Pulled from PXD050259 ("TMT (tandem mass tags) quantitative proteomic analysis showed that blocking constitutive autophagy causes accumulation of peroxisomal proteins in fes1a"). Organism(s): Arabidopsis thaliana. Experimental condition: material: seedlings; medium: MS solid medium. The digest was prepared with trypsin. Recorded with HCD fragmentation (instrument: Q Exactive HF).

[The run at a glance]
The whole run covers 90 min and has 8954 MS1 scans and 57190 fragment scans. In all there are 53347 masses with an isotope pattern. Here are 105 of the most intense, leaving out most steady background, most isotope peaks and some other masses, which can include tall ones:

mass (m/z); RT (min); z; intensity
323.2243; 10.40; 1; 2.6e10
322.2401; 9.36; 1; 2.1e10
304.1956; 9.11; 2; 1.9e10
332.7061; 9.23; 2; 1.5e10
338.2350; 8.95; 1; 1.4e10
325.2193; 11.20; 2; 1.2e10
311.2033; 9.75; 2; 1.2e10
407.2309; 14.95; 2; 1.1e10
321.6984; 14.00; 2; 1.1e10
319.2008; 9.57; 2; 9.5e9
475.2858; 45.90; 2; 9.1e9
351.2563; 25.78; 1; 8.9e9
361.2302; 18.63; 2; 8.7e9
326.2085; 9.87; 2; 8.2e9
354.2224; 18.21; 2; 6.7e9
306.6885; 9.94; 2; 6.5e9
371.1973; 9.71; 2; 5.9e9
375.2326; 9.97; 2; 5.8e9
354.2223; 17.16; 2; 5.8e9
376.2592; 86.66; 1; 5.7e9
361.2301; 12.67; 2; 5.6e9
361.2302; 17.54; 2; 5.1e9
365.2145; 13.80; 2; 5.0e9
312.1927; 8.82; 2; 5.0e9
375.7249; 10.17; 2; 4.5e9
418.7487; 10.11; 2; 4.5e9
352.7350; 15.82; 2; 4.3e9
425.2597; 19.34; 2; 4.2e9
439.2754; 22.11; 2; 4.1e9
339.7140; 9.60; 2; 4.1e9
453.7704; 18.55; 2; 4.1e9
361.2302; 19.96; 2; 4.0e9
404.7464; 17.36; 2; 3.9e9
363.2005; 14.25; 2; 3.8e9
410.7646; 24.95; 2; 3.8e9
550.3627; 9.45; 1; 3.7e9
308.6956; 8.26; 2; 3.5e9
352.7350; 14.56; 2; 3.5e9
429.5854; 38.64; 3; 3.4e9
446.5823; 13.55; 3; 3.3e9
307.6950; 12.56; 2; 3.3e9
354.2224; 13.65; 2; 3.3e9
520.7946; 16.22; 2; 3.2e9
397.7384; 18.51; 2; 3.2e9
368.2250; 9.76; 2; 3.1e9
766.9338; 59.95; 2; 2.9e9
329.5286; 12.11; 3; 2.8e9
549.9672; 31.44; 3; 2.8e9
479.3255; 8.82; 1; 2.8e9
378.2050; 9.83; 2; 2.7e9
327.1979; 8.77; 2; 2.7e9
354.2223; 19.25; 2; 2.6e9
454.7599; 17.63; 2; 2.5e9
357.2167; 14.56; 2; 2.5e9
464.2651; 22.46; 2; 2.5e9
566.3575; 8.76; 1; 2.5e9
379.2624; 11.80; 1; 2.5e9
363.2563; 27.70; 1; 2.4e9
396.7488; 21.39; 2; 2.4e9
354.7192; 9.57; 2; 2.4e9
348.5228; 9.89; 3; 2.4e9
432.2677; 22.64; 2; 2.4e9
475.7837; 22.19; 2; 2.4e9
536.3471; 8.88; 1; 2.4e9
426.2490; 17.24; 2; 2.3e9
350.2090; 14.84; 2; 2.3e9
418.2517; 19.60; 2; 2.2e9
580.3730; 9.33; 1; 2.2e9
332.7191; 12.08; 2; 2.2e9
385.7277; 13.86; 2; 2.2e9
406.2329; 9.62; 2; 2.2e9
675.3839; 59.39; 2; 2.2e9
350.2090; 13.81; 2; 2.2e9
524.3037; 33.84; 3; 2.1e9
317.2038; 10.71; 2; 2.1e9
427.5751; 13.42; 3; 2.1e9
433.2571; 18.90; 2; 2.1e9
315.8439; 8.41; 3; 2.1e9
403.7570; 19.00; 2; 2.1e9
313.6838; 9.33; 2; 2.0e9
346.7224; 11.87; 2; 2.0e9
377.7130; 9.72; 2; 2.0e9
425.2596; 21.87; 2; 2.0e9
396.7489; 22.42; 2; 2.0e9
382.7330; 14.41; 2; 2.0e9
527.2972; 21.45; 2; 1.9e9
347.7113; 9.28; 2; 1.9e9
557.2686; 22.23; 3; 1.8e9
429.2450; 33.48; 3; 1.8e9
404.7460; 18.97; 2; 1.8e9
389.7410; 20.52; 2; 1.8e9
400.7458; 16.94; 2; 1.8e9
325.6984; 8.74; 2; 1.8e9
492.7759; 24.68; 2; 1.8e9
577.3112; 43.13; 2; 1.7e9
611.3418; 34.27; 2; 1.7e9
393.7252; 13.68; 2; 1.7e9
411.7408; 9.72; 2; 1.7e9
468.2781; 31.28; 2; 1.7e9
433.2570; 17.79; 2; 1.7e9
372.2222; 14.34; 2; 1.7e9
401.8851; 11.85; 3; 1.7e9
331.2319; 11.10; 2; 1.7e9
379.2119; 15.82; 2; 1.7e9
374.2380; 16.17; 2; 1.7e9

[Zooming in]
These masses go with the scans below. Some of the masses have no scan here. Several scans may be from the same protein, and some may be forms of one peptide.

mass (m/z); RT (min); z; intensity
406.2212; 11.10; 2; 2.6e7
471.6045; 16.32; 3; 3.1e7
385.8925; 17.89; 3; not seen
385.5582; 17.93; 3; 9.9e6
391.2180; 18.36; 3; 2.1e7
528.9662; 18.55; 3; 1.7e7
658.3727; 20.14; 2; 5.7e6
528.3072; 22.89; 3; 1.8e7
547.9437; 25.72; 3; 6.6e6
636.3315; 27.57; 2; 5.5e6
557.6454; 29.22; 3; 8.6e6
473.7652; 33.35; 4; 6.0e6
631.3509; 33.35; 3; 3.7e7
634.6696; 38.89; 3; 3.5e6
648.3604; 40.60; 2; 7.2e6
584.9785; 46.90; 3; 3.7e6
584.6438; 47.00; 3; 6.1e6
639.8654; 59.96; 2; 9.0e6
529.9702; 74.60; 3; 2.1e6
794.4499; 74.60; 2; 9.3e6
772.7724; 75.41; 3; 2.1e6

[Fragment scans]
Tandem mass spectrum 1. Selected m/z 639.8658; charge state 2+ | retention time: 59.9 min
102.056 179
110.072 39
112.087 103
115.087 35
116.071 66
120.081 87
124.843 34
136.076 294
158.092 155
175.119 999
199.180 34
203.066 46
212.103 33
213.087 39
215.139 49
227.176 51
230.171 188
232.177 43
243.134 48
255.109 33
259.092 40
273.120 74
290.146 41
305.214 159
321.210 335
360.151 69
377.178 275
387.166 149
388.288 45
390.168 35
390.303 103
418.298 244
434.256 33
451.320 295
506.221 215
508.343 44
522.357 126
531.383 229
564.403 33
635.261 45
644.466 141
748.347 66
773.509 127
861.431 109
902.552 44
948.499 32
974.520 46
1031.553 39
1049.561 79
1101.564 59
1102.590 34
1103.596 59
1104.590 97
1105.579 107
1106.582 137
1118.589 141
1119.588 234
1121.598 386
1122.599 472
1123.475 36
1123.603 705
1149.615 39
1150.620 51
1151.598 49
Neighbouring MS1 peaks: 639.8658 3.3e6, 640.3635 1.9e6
Shortlist:
* (+304.21)-LLLEESDR	0.99
Source protein: Protein unc-13 homolog (PATROL1, Q8RX56)
Fragment matches: 102.06: imm E | 112.09: imm R-NH3 | 158.09: y1-NH3 | 175.12: y1 | 273.12: y2-NH3 | 290.15: y2 | 305.21: intact tag | 360.15: y3-NH3 | 377.18: y3 | 390.30: a1 | 418.30: b1 | 506.22: y4 | 531.38: b2 | 635.26: y5 | 644.47: b3 | 748.35: y6 | 773.51: b4 | 861.43: y7 | 902.55: b5

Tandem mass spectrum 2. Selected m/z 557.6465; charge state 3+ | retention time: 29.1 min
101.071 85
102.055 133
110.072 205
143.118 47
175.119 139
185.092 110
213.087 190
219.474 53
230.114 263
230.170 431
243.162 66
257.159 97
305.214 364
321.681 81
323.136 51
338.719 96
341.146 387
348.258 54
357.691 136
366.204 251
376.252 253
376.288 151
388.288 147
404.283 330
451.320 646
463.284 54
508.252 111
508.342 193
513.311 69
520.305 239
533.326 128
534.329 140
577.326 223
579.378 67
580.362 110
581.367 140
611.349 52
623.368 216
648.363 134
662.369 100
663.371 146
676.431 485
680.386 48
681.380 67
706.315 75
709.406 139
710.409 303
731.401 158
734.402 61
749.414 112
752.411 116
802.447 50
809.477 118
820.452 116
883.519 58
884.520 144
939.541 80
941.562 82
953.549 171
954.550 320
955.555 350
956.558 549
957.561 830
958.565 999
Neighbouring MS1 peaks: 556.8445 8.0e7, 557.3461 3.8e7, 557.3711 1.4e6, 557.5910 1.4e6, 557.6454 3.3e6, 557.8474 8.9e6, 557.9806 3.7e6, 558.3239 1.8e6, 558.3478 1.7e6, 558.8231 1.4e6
Shortlist:
* (+304.21)-ASNATAVEN(+0.98)GK(+304.21)	0.90
Source protein: ACT domain-containing protein ACR11 (ACR11, Q9FZ47)
Fragment matches: 102.06: imm E | 305.21: intact tag | 348.26: a1 | 376.25: b1 | 451.32: y1 | 463.28: b2 | 508.34: y2 | 577.33: b3 | 623.37: y3 | 648.36: b4 | 731.40: b5-H2O | 734.40: y4-H2O | 749.41: b5 | 752.41: y4 | 820.45: b6

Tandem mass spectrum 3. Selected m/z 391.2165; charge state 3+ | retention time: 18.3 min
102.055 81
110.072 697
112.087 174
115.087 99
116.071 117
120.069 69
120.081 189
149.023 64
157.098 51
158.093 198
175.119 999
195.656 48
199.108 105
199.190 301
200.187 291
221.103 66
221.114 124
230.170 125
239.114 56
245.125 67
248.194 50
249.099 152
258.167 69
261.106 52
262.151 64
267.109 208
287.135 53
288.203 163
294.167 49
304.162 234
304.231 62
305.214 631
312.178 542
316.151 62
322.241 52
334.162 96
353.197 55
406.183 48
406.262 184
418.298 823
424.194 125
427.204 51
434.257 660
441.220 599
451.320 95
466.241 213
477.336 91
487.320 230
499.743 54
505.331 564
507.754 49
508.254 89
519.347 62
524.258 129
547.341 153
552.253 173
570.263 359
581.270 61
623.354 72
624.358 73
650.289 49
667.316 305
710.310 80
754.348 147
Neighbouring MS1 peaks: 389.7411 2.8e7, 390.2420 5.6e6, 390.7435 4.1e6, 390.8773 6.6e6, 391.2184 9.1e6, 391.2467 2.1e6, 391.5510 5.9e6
Shortlist:
* (+304.21)-LSPEHER	0.99
Source protein: Protein DCL homolog, chloroplastic (DCL, Q9C642)
Fragment matches: 102.06: imm E | 110.07: imm H | 112.09: imm R-NH3 | 158.09: y1-NH3 | 175.12: y1 | 221.11: y3++ | 239.11: EH-CO internal | 249.10: EH-H2O internal | 267.11: EH internal | 287.14: y2-NH3 | 304.16: y2 | 305.21: intact tag | 334.16: y5++ | 418.30: b1 | 424.19: y3-NH3 | 441.22: y3 | 477.34: a2 | 487.32: b2-H2O | 505.33: b2 | 552.25: y4-H2O | 570.26: y4 | 650.29: y5-NH3 | 667.32: y5 | 754.35: y6

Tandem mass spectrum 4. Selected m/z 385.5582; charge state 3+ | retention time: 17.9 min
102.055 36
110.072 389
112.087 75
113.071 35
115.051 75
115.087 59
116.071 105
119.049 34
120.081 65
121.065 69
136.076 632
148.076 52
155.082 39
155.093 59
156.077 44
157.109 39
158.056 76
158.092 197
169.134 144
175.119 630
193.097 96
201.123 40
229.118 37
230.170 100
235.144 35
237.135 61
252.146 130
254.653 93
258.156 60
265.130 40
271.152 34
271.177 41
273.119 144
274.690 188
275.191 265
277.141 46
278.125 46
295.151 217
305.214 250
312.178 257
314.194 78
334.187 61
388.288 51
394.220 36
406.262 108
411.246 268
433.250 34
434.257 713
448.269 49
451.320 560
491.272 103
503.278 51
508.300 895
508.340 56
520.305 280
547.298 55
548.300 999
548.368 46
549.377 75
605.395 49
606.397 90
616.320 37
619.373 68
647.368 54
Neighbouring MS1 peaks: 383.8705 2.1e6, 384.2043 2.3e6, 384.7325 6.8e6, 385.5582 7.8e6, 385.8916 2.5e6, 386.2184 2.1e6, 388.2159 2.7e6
Shortlist:
* (+304.21)-ENVPVHR	0.99
Source protein: ATPase GET3C (GET3C, Q5XF80)
Fragment matches: 102.06: imm E | 110.07: imm H | 112.09: imm R-NH3 | 157.11: y1-H2O | 158.09: y1-NH3 | 175.12: y1 | 237.14: VH internal | 254.65: y4++ | 295.15: y2-NH3 | 305.21: intact tag | 312.18: y2 | 334.19: PVH internal | 394.22: y3-NH3 | 406.26: a1 | 411.25: y3 | 434.26: b1 | 491.27: y4-NH3 | 508.30: y4 | 520.31: a2 | 548.30: b2 | 619.37: a3 | 647.37: b3

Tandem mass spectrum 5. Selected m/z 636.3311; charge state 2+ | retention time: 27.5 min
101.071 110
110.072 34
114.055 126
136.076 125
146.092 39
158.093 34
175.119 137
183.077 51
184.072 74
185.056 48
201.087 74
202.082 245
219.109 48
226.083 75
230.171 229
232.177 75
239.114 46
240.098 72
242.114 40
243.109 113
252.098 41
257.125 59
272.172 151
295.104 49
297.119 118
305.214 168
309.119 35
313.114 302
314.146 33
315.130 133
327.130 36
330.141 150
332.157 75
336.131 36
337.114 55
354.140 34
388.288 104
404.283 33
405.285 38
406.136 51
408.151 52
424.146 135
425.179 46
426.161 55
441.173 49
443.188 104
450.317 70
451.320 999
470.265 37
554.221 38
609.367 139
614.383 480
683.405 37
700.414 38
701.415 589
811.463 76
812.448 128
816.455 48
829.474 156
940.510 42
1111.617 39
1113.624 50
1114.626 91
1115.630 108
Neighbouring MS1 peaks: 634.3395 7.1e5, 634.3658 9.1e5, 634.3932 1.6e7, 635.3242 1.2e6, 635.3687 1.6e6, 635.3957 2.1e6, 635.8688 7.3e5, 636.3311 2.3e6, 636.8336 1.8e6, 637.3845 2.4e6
Shortlist:
* (+42.01)-ASNQQSYK(+304.21)	0.99
Source protein: Late embryogenesis abundant protein 29 (LEA29, Q9LW12)
Fragment matches: 101.07: imm Q | 114.06: b1 | 136.08: imm Y | 183.08: b2-H2O | 184.07: SN-H2O internal | 201.09: b2 | 202.08: SN internal | 243.11: NQ internal | 257.13: QQ internal | 297.12: b3-H2O | 305.21: intact tag | 315.13: b3 | 330.14: SNQ internal | 425.18: b4-H2O | 426.16: b4-NH3 | 443.19: b4 | 451.32: y1 | 470.27: y5-H2O++ | 554.22: b5-NH3 | 614.38: y2 | 683.41: y3-H2O | 701.42: y3 | 811.46: y4-H2O | 812.45: y4-NH3 | 829.47: y4 | 940.51: y5-NH3

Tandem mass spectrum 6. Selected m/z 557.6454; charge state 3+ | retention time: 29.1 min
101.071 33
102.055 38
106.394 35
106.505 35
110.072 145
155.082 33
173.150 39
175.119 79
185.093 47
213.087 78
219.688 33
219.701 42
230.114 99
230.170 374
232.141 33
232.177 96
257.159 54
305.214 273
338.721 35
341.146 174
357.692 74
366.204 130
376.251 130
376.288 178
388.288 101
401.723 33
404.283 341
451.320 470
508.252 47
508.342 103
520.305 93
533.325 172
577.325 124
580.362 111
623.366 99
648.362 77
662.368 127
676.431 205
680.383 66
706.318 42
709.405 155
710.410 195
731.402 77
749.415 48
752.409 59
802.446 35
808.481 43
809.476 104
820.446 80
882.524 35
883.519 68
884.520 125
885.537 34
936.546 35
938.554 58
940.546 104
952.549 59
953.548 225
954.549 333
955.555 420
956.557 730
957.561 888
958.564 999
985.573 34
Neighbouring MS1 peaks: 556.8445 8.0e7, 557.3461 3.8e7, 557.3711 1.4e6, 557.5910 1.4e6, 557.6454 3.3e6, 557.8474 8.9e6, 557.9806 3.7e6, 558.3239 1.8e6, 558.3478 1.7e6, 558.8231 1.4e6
Same precursor as scan 2 and at about the same time. Recurring here: that scan's b3, b4, b5, b6, y1, y2, y3 and y4.
Shortlist:
* (+304.21)-ASNATAVEN(+0.98)GK(+304.21)	0.70
* other	0.30
Source protein: ACT domain-containing protein ACR11 (ACR11, Q9FZ47), if the peptide is right
Fragment matches: 102.06: imm E | 305.21: intact tag | 376.25: b1 | 451.32: y1 | 508.34: y2 | 577.33: b3 | 623.37: y3 | 648.36: b4 | 731.40: b5-H2O | 749.42: b5 | 752.41: y4 | 820.45: b6

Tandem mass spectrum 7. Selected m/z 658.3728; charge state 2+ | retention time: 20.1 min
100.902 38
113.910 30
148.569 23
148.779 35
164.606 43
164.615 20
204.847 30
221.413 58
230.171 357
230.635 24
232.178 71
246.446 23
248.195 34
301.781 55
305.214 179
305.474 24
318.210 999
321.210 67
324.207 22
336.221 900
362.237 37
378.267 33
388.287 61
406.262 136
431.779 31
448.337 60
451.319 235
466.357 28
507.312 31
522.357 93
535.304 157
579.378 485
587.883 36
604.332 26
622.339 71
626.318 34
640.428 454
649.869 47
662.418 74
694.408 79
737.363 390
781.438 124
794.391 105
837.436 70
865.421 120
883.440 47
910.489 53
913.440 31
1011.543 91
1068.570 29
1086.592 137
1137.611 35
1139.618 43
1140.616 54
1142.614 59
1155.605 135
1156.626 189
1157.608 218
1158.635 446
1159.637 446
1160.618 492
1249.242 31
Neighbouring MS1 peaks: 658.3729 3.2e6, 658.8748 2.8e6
Shortlist:
* (+304.21)-TESDGAK(+304.21)	0.99
Source protein: Protein DCL homolog, chloroplastic (DCL, Q9C642)
Fragment matches: 305.21: intact tag | 378.27: a1 | 406.26: b1 | 451.32: y1 | 507.31: a2 | 522.36: y2 | 535.30: b2 | 579.38: y3 | 622.34: b3 | 694.41: y4 | 737.36: b4 | 781.44: y5 | 794.39: b5 | 865.42: b6

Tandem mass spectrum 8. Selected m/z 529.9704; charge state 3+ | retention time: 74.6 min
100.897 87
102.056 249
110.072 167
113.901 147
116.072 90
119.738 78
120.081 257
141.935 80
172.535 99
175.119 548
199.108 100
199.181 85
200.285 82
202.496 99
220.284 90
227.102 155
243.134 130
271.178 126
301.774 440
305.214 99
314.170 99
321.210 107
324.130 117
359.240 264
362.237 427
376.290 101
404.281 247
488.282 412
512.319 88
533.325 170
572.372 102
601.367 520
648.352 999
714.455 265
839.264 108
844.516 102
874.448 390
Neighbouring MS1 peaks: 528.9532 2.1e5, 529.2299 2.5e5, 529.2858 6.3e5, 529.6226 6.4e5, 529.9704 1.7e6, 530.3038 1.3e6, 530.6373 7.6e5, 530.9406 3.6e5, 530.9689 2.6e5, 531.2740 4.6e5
Shortlist:
* (+304.21)-VEDPELLEAIR	0.99
Source protein: ACT domain-containing protein ACR11 (ACR11, Q9FZ47)
Fragment matches: 102.06: imm E | 175.12: y1 | 199.11: PE-CO internal | 227.10: PE internal | 243.13: EL internal | 271.18: y2-NH3 | 305.21: intact tag | 314.17: LEA internal | 359.24: y3 | 376.29: a1 | 404.28: b1 | 488.28: y4 | 533.33: b2 | 601.37: y5 | 648.35: b3 | 714.46: y6 | 874.45: b5

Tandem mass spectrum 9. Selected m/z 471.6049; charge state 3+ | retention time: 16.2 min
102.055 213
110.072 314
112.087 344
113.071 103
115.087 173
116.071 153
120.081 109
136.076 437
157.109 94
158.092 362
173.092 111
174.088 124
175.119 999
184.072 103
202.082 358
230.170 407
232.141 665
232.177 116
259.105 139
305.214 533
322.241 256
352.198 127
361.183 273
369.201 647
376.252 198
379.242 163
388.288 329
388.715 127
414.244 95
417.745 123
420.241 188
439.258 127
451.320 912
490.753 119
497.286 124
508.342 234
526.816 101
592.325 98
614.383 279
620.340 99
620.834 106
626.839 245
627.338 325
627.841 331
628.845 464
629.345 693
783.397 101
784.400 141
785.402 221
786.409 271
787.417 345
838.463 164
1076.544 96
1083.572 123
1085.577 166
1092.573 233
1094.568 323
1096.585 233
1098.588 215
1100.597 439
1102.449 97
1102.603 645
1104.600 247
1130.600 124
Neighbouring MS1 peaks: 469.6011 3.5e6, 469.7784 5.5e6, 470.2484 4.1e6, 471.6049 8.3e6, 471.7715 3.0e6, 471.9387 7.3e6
Shortlist:
* (+304.21)-DK(+304.21)AEEGR	0.95
Source protein: Late embryogenesis abundant protein 29 (LEA29, Q9LW12)
Fragment matches: 102.06: imm E | 112.09: imm R-NH3 | 157.11: y1-H2O | 158.09: y1-NH3 | 175.12: y1 | 232.14: y2 | 305.21: intact tag | 361.18: y3 | 420.24: b1 | 497.29: y6++ | 526.82: b4++

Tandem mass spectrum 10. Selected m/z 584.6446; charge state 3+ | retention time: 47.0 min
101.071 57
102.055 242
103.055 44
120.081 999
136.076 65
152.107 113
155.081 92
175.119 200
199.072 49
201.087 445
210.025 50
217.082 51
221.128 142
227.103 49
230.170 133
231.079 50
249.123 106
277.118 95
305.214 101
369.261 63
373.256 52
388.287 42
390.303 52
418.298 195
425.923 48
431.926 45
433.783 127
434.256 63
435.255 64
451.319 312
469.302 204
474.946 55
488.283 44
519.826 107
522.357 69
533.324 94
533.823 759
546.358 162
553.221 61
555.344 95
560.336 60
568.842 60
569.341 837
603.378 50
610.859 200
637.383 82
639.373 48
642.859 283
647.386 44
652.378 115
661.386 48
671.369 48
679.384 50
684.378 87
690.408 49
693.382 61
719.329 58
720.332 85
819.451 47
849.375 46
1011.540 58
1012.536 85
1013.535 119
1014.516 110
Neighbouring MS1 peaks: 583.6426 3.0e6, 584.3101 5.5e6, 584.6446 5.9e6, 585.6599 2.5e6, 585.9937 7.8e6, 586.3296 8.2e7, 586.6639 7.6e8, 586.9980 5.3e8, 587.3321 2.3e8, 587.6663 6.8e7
Shortlist:
* (+304.21)-K(+304.21)EAEAM(+15.99)TFEA isolated at M+1	0.99
Source protein: Cysteine synthase 1 (OASA1, P47998)
Fragment matches: 102.06: imm E | 120.08: imm F | 201.09: y2-H2O | 221.13: TF-CO internal | 249.12: TF internal | 277.12: FE internal | 305.21: intact tag | 369.26: b1++ | 433.78: b2++ | 469.30: b3++ | 533.82: b4++ | 560.34: b5-H2O++ | 569.34: b5++ | 642.86: b6++ | 684.38: b7-H2O++ | 693.38: b7++

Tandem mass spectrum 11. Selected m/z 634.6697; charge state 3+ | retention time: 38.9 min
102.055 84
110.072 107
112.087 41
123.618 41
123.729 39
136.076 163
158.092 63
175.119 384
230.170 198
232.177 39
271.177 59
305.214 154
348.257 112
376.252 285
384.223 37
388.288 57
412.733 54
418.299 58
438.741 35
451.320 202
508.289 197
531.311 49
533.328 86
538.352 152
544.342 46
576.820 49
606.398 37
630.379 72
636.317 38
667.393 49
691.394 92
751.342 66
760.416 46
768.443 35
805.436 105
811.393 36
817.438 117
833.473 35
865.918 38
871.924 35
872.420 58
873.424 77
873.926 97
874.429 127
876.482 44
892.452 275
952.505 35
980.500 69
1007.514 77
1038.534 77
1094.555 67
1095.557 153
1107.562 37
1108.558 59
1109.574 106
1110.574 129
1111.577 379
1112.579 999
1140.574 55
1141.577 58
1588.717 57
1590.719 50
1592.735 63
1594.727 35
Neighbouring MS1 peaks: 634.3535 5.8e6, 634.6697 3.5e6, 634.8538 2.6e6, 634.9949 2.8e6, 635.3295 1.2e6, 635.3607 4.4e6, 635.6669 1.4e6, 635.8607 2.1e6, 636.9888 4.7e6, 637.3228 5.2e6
Shortlist:
* (+304.21)-IDTGNAEETESK(+304.21)	0.90
Source protein: Inactive protein RESTRICTED TEV MOVEMENT 1 (RTM1, D9UBG0)
Fragment matches: 102.06: imm E | 305.21: intact tag | 418.30: b1 | 451.32: y1 | 533.33: b2 | 538.35: y2 | 667.39: y3 | 691.39: b4 | 768.44: y4 | 805.44: b5 | 876.48: b6

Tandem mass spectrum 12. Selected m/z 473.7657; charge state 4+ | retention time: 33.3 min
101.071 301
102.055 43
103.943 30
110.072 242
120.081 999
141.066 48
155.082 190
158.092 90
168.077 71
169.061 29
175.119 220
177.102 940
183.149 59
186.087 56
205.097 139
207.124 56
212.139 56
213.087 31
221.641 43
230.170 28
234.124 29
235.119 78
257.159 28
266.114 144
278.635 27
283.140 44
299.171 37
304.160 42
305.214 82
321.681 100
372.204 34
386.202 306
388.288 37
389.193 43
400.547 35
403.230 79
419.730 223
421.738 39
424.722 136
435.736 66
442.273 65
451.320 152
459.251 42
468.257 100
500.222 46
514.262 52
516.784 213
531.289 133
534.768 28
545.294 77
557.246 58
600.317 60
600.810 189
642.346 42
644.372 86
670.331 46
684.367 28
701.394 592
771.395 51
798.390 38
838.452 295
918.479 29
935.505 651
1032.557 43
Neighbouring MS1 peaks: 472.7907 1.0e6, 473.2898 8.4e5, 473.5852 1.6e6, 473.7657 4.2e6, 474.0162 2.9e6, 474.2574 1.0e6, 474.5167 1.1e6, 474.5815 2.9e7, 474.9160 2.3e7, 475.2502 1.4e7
Shortlist:
* (+304.21)-HAEEVESINQK(+304.21)	0.90
Source protein: Protein REGULATOR OF FATTY ACID COMPOSITION 3, chloroplastic (RFC3, Q948R9)
Fragment matches: 101.07: imm Q | 102.06: imm E | 110.07: imm H | 221.64: b1++ | 257.16: b2++ | 305.21: intact tag | 321.68: b3++ | 386.20: b4++ | 435.74: b5++ | 442.27: b1 | 451.32: y1 | 534.77: b7-H2O++ | 600.32: b8++ | 771.40: b4

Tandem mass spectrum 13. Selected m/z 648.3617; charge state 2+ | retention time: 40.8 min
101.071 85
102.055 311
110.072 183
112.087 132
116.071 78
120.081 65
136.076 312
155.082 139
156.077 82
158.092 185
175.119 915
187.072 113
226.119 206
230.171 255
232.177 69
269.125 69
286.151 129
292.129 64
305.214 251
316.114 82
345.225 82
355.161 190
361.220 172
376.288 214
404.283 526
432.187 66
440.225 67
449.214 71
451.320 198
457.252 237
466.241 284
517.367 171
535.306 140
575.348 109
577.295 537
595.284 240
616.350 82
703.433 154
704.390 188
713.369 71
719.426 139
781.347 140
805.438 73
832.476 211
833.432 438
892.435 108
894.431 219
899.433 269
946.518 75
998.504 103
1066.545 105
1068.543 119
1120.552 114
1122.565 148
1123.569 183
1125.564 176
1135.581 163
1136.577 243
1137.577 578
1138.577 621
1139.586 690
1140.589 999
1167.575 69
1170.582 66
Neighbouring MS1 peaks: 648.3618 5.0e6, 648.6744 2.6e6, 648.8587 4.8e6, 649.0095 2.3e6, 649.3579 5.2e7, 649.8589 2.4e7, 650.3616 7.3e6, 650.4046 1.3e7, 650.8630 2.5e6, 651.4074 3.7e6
Shortlist:
* (+304.21)-VLSDSESVR	0.99
Source protein: C2 domain-containing protein At1g53590 (NTMC2T6.1, Q93XX4)
Fragment matches: 102.06: imm E | 112.09: imm R-NH3 | 158.09: y1-NH3 | 175.12: y1 | 305.21: intact tag | 361.22: y3 | 376.29: a1 | 404.28: b1 | 517.37: b2 | 577.30: y5 | 719.43: b4 | 892.44: y8
Probably co-isolated: (+304.21)-VGGGEEIVGEQQPQGR/3 at m/z 648.68, with 457.25: y4 | 575.35: b4 | 704.39: b5 | 713.37: y6 | 833.43: b6 | 899.43: y8 | 946.52: b7 | 998.50: y9

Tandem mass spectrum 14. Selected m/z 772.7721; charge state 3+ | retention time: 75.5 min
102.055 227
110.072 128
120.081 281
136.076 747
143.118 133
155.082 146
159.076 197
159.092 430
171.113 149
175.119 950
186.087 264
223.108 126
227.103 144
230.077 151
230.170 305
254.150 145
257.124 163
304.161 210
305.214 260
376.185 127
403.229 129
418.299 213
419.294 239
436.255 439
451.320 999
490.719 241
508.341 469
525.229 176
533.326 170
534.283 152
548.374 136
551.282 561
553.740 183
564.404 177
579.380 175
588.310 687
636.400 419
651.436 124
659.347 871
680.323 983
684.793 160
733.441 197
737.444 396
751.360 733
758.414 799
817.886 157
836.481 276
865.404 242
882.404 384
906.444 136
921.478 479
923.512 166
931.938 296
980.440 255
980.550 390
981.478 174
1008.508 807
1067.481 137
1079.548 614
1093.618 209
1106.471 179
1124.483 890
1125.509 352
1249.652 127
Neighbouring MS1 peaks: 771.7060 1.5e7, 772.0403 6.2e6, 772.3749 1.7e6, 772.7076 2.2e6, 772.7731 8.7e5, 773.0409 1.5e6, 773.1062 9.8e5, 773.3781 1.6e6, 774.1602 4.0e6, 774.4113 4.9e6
Shortlist:
* (+304.21)-IDGFVSGIGTGGTITGAGK(+304.21)	0.99
Source protein: Cysteine synthase 1 (OASA1, P47998)
Fragment matches: 120.08: imm F | 305.21: intact tag | 418.30: b1 | 451.32: y1 | 508.34: y2 | 533.33: b2 | 579.38: y3 | 636.40: y4 | 737.44: y5 | 836.48: b5 | 923.51: b6 | 1093.62: b8

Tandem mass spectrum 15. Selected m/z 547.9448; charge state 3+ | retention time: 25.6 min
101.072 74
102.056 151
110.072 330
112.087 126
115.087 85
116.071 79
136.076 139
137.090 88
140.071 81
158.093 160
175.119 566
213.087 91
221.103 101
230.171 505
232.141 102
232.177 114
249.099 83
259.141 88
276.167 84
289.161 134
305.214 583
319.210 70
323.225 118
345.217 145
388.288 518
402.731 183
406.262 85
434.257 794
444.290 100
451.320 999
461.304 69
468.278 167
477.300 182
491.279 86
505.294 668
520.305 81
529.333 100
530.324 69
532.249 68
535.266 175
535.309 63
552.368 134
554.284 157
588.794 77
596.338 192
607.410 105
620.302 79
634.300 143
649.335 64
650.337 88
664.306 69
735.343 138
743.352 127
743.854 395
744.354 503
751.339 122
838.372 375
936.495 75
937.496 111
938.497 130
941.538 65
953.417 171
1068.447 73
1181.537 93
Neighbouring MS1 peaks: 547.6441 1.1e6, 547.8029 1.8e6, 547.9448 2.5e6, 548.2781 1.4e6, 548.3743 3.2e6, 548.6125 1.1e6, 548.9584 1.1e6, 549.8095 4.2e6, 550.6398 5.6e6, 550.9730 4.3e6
Shortlist:
* (+304.21)-RLDDSSEC(+57.02)VTR	0.99
Source protein: Eukaryotic aspartyl protease family protein (F15G16.210, Q9M356)
Fragment matches: 102.06: imm E | 112.09: imm R-NH3 | 158.09: y1-NH3 | 175.12: y1 | 259.14: y2-NH3 | 276.17: y2 | 305.21: intact tag | 345.22: b3++ | 402.73: b4++ | 535.27: y4 | 554.28: b7++ | 634.30: b8++ | 664.31: y5 | 751.34: y6 | 838.37: y7

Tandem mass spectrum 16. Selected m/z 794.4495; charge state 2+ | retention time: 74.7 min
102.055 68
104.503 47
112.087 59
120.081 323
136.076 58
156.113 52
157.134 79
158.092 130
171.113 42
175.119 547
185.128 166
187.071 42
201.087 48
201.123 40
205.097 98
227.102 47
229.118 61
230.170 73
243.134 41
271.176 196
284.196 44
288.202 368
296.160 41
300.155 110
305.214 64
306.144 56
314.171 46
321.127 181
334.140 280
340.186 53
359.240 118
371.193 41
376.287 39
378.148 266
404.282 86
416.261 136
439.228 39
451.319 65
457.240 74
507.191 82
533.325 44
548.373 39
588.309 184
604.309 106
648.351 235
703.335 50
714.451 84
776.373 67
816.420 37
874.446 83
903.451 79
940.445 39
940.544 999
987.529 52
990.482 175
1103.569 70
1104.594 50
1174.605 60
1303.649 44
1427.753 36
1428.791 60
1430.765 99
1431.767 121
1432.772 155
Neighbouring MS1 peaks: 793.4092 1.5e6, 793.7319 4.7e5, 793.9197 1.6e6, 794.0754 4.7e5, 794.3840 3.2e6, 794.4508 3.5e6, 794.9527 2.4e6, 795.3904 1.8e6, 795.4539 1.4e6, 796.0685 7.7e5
Same neutral mass as scan 8, in a different charge state and at about the same time. Shared peaks include scan 8's b1, b2, b3, b5, y1, y3 and y6.
Shortlist:
* (+304.21)-VEDPELLEAIR	0.99
Source protein: ACT domain-containing protein ACR11 (ACR11, Q9FZ47)
Fragment matches: 102.06: imm E | 112.09: imm R-NH3 | 157.13: AI-CO internal | 158.09: y1-NH3 | 175.12: y1 | 185.13: AI internal | 201.09: EA internal | 227.10: PE internal | 243.13: EL internal | 271.18: y2-NH3 | 288.20: y2 | 296.16: LEA-H2O internal | 305.21: intact tag | 314.17: LEA internal | 340.19: PEL internal | 359.24: y3 | 376.29: a1 | 404.28: b1 | 533.33: b2 | 648.35: b3 | 714.45: y6 | 874.45: b5 | 940.54: y8 | 987.53: b6

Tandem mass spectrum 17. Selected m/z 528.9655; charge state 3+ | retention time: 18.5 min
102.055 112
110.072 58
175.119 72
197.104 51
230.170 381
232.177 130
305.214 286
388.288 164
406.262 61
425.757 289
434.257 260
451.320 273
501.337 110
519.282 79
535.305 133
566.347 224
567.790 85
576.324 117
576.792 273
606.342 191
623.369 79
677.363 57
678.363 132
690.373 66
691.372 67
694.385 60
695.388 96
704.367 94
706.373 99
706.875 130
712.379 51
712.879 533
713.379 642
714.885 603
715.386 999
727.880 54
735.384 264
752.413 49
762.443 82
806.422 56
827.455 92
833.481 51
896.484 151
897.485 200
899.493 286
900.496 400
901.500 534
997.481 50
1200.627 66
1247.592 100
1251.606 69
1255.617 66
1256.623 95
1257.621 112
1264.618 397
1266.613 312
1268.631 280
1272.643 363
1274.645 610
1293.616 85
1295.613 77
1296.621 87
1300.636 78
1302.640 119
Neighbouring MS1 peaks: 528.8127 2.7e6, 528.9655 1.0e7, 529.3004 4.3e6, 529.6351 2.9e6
Shortlist:
* (+304.21)-ETAEAGRDK(+304.21)	0.99
Source protein: Late embryogenesis abundant protein 29 (LEA29, Q9LW12)
Fragment matches: 102.06: imm E | 305.21: intact tag | 406.26: a1 | 425.76: y5++ | 434.26: b1 | 451.32: y1 | 535.31: b2 | 566.35: y2 | 567.79: b8++ | 576.32: y8++ | 606.34: b3 | 735.38: b4 | 762.44: y4-NH3 | 806.42: b5 | 833.48: y5-NH3

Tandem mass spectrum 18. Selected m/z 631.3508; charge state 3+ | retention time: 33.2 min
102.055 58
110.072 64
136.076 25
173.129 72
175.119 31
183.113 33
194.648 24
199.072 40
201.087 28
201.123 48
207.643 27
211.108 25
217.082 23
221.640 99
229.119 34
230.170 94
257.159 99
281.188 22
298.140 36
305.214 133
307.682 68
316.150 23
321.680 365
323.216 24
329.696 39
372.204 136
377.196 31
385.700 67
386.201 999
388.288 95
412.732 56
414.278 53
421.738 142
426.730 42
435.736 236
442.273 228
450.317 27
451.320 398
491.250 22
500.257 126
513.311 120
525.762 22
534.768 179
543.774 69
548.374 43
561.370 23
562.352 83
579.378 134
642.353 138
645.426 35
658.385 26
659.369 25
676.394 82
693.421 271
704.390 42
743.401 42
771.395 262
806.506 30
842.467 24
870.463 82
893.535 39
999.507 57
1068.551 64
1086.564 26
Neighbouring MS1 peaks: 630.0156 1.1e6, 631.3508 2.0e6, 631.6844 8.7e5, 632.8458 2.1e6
Same neutral mass as scan 12, in a different charge state and at about the same time. The peaks in common include that scan's b1, b1++, b2++, b3++, b4, b4++, b5++ and y1.
Shortlist:
* (+304.21)-HAEEVESINQK(+304.21)	0.99
Source protein: Protein REGULATOR OF FATTY ACID COMPOSITION 3, chloroplastic (RFC3, Q948R9)
Fragment matches: 102.06: imm E | 110.07: imm H | 173.13: SI-CO internal | 183.11: SI-H2O internal | 199.07: ES-H2O internal | 201.09: AE internal | 201.12: SI internal | 211.11: EV-H2O internal | 217.08: ES internal | 221.64: b1++ | 229.12: EV internal | 257.16: b2++ | 298.14: VES-H2O internal | 305.21: intact tag | 316.15: VES internal | 321.68: b3++ | 377.20: b4-H2O++ | 386.20: b4++ | 414.28: a1 | 426.73: b5-H2O++ | 435.74: b5++ | 442.27: b1 | 451.32: y1 | 491.25: b6-H2O++ | 500.26: b6++ | 513.31: b2 | 534.77: b7-H2O++ | 543.77: b7++ | 561.37: y2-H2O | 562.35: y2-NH3 | 579.38: y2 | 642.35: b3 | 676.39: y3-NH3 | 693.42: y3 | 743.40: a4 | 771.40: b4 | 806.51: y4 | 842.47: a5 | 870.46: b5 | 893.54: y5 | 999.51: b6

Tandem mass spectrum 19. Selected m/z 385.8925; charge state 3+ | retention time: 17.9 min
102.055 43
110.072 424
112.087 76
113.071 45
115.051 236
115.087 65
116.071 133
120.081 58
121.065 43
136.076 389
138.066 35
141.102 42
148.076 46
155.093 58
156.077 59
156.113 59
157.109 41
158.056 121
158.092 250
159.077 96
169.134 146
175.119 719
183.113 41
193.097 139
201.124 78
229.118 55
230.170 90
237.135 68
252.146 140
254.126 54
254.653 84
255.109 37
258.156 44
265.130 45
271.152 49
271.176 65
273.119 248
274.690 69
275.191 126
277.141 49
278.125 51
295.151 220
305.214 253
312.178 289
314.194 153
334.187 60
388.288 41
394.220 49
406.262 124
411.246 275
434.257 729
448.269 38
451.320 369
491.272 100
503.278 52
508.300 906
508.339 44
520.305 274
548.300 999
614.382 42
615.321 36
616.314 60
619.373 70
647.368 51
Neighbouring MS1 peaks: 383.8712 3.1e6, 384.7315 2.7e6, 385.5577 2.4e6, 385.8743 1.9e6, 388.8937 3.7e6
Shortlist:
* (+304.21)-ENVPVHR isolated at M+1	0.99
Source protein: ATPase GET3C (GET3C, Q5XF80)
Fragment matches: 102.06: imm E | 110.07: imm H | 112.09: imm R-NH3 | 157.11: y1-H2O | 158.09: y1-NH3 | 175.12: y1 | 237.14: VH internal | 254.65: y4++ | 295.15: y2-NH3 | 305.21: intact tag | 312.18: y2 | 334.19: PVH internal | 394.22: y3-NH3 | 406.26: a1 | 411.25: y3 | 434.26: b1 | 491.27: y4-NH3 | 508.30: y4 | 520.31: a2 | 548.30: b2 | 619.37: a3 | 647.37: b3

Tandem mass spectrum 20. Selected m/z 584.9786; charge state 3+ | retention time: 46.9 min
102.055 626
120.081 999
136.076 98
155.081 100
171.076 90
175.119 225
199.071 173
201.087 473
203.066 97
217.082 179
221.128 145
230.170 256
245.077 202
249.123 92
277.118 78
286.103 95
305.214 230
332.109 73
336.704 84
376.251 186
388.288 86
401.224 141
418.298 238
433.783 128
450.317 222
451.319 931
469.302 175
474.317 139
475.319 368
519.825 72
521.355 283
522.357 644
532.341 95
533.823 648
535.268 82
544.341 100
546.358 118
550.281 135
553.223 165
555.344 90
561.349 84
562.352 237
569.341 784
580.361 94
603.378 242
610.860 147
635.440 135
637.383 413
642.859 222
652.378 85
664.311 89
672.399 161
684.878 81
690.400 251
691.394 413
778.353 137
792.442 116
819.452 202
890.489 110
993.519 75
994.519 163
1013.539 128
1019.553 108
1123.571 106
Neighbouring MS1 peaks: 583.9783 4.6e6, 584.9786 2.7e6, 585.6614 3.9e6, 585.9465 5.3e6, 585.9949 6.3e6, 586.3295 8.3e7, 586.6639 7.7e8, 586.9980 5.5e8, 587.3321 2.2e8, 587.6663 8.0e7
Shortlist:
* (+304.21)-K(+304.21)EAEAM(+15.99)TFEA isolated at M+2	0.98
Source protein: Cysteine synthase 1 (OASA1, P47998)
Fragment matches: 102.06: imm E | 120.08: imm F | 201.09: y2-H2O | 305.21: intact tag | 433.78: b2++ | 469.30: b3++ | 533.82: b4++ | 569.34: b5++ | 642.86: b6++

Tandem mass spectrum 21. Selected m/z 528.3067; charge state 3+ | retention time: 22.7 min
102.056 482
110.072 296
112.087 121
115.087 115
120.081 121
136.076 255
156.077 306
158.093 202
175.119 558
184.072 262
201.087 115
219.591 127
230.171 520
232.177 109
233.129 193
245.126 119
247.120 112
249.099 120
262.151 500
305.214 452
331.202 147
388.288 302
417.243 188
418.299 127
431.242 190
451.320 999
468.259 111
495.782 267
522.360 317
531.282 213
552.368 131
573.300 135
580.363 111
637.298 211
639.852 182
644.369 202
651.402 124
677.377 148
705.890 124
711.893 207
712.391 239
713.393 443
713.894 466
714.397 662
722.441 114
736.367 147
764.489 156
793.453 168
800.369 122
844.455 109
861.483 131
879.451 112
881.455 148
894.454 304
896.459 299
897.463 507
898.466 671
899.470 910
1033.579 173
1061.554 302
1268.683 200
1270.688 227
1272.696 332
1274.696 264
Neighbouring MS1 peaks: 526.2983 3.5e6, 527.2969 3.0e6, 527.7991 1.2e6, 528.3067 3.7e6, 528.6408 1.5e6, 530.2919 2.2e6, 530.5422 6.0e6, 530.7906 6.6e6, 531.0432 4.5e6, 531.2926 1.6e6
Shortlist:
* (+304.21)-RAEAEAEAK(+304.21)	0.99
Source protein: Hypersensitive-induced response protein 4 (HIR4, Q9FHM7)
Fragment matches: 102.06: imm E | 112.09: imm R-NH3 | 305.21: intact tag | 331.20: b3++ | 417.24: y5-H2O++ | 431.24: b5++ | 451.32: y1 | 522.36: y2 | 531.28: b7++ | 644.37: b3-NH3 | 651.40: y3 | 722.44: y4 | 844.46: b5-NH3 | 861.48: b5 | 1061.55: b7

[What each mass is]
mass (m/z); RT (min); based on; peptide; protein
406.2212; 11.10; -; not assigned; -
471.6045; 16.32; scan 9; (+304.21)-DK(+304.21)AEEGR; LEA29
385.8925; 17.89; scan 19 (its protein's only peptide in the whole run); (+304.21)-ENVPVHR isolated at M+1; GET3C (rests on one peptide)
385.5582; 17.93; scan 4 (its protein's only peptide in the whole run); (+304.21)-ENVPVHR; GET3C (rests on one peptide)
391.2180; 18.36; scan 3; (+304.21)-LSPEHER; DCL
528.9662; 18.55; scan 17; (+304.21)-ETAEAGRDK(+304.21); LEA29
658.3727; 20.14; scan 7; (+304.21)-TESDGAK(+304.21); DCL
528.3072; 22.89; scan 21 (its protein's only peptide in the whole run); (+304.21)-RAEAEAEAK(+304.21); HIR4 (rests on one peptide)
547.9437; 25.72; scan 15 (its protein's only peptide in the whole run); (+304.21)-RLDDSSEC(+57.02)VTR; F15G16.210 (rests on one peptide)
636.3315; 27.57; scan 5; (+42.01)-ASNQQSYK(+304.21); LEA29
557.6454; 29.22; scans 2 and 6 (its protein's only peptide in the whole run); (+304.21)-ASNATAVEN(+0.98)GK(+304.21); ACR11 (rests on one peptide)
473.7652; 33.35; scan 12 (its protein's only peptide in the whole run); (+304.21)-HAEEVESINQK(+304.21); RFC3 (rests on one peptide)
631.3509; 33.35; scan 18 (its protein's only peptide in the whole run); (+304.21)-HAEEVESINQK(+304.21); RFC3 (rests on one peptide)
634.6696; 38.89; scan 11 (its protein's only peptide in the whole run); (+304.21)-IDTGNAEETESK(+304.21); RTM1 (rests on one peptide)
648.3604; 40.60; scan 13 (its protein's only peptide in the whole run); (+304.21)-VLSDSESVR; NTMC2T6.1 (rests on one peptide)
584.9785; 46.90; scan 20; (+304.21)-K(+304.21)EAEAM(+15.99)TFEA isolated at M+2; OASA1
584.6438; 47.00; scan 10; (+304.21)-K(+304.21)EAEAM(+15.99)TFEA isolated at M+1; OASA1
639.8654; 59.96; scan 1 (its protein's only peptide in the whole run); (+304.21)-LLLEESDR; PATROL1 (rests on one peptide)
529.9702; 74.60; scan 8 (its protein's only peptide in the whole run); (+304.21)-VEDPELLEAIR; ACR11 (rests on one peptide)
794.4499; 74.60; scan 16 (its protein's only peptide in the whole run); (+304.21)-VEDPELLEAIR; ACR11 (rests on one peptide)
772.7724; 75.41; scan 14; (+304.21)-IDGFVSGIGTGGTITGAGK(+304.21); OASA1

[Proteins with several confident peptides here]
- Scans 2, 8 and 16: 2 peptides of ACT domain-containing protein ACR11 (ACR11, Q9FZ47). These scans cover residues 60-70 and 151-161 of its 290 residues. Scan 6 may belong here too.
- Scans 3 and 7: 2 peptides of Protein DCL homolog, chloroplastic (DCL, Q9C642). These scans cover residues 52-58 and 130-136 of its 219 residues.
- Scans 5, 9 and 17: 3 peptides of Late embryogenesis abundant protein 29 (LEA29, Q9LW12). These scans cover residues 2-9, 30-36 and 154-162 of its 225 residues.
- Scans 10, 14 and 20: 2 peptides of Cysteine synthase 1 (OASA1, P47998). These scans cover residues 173-191 and 313-322 of its 322 residues.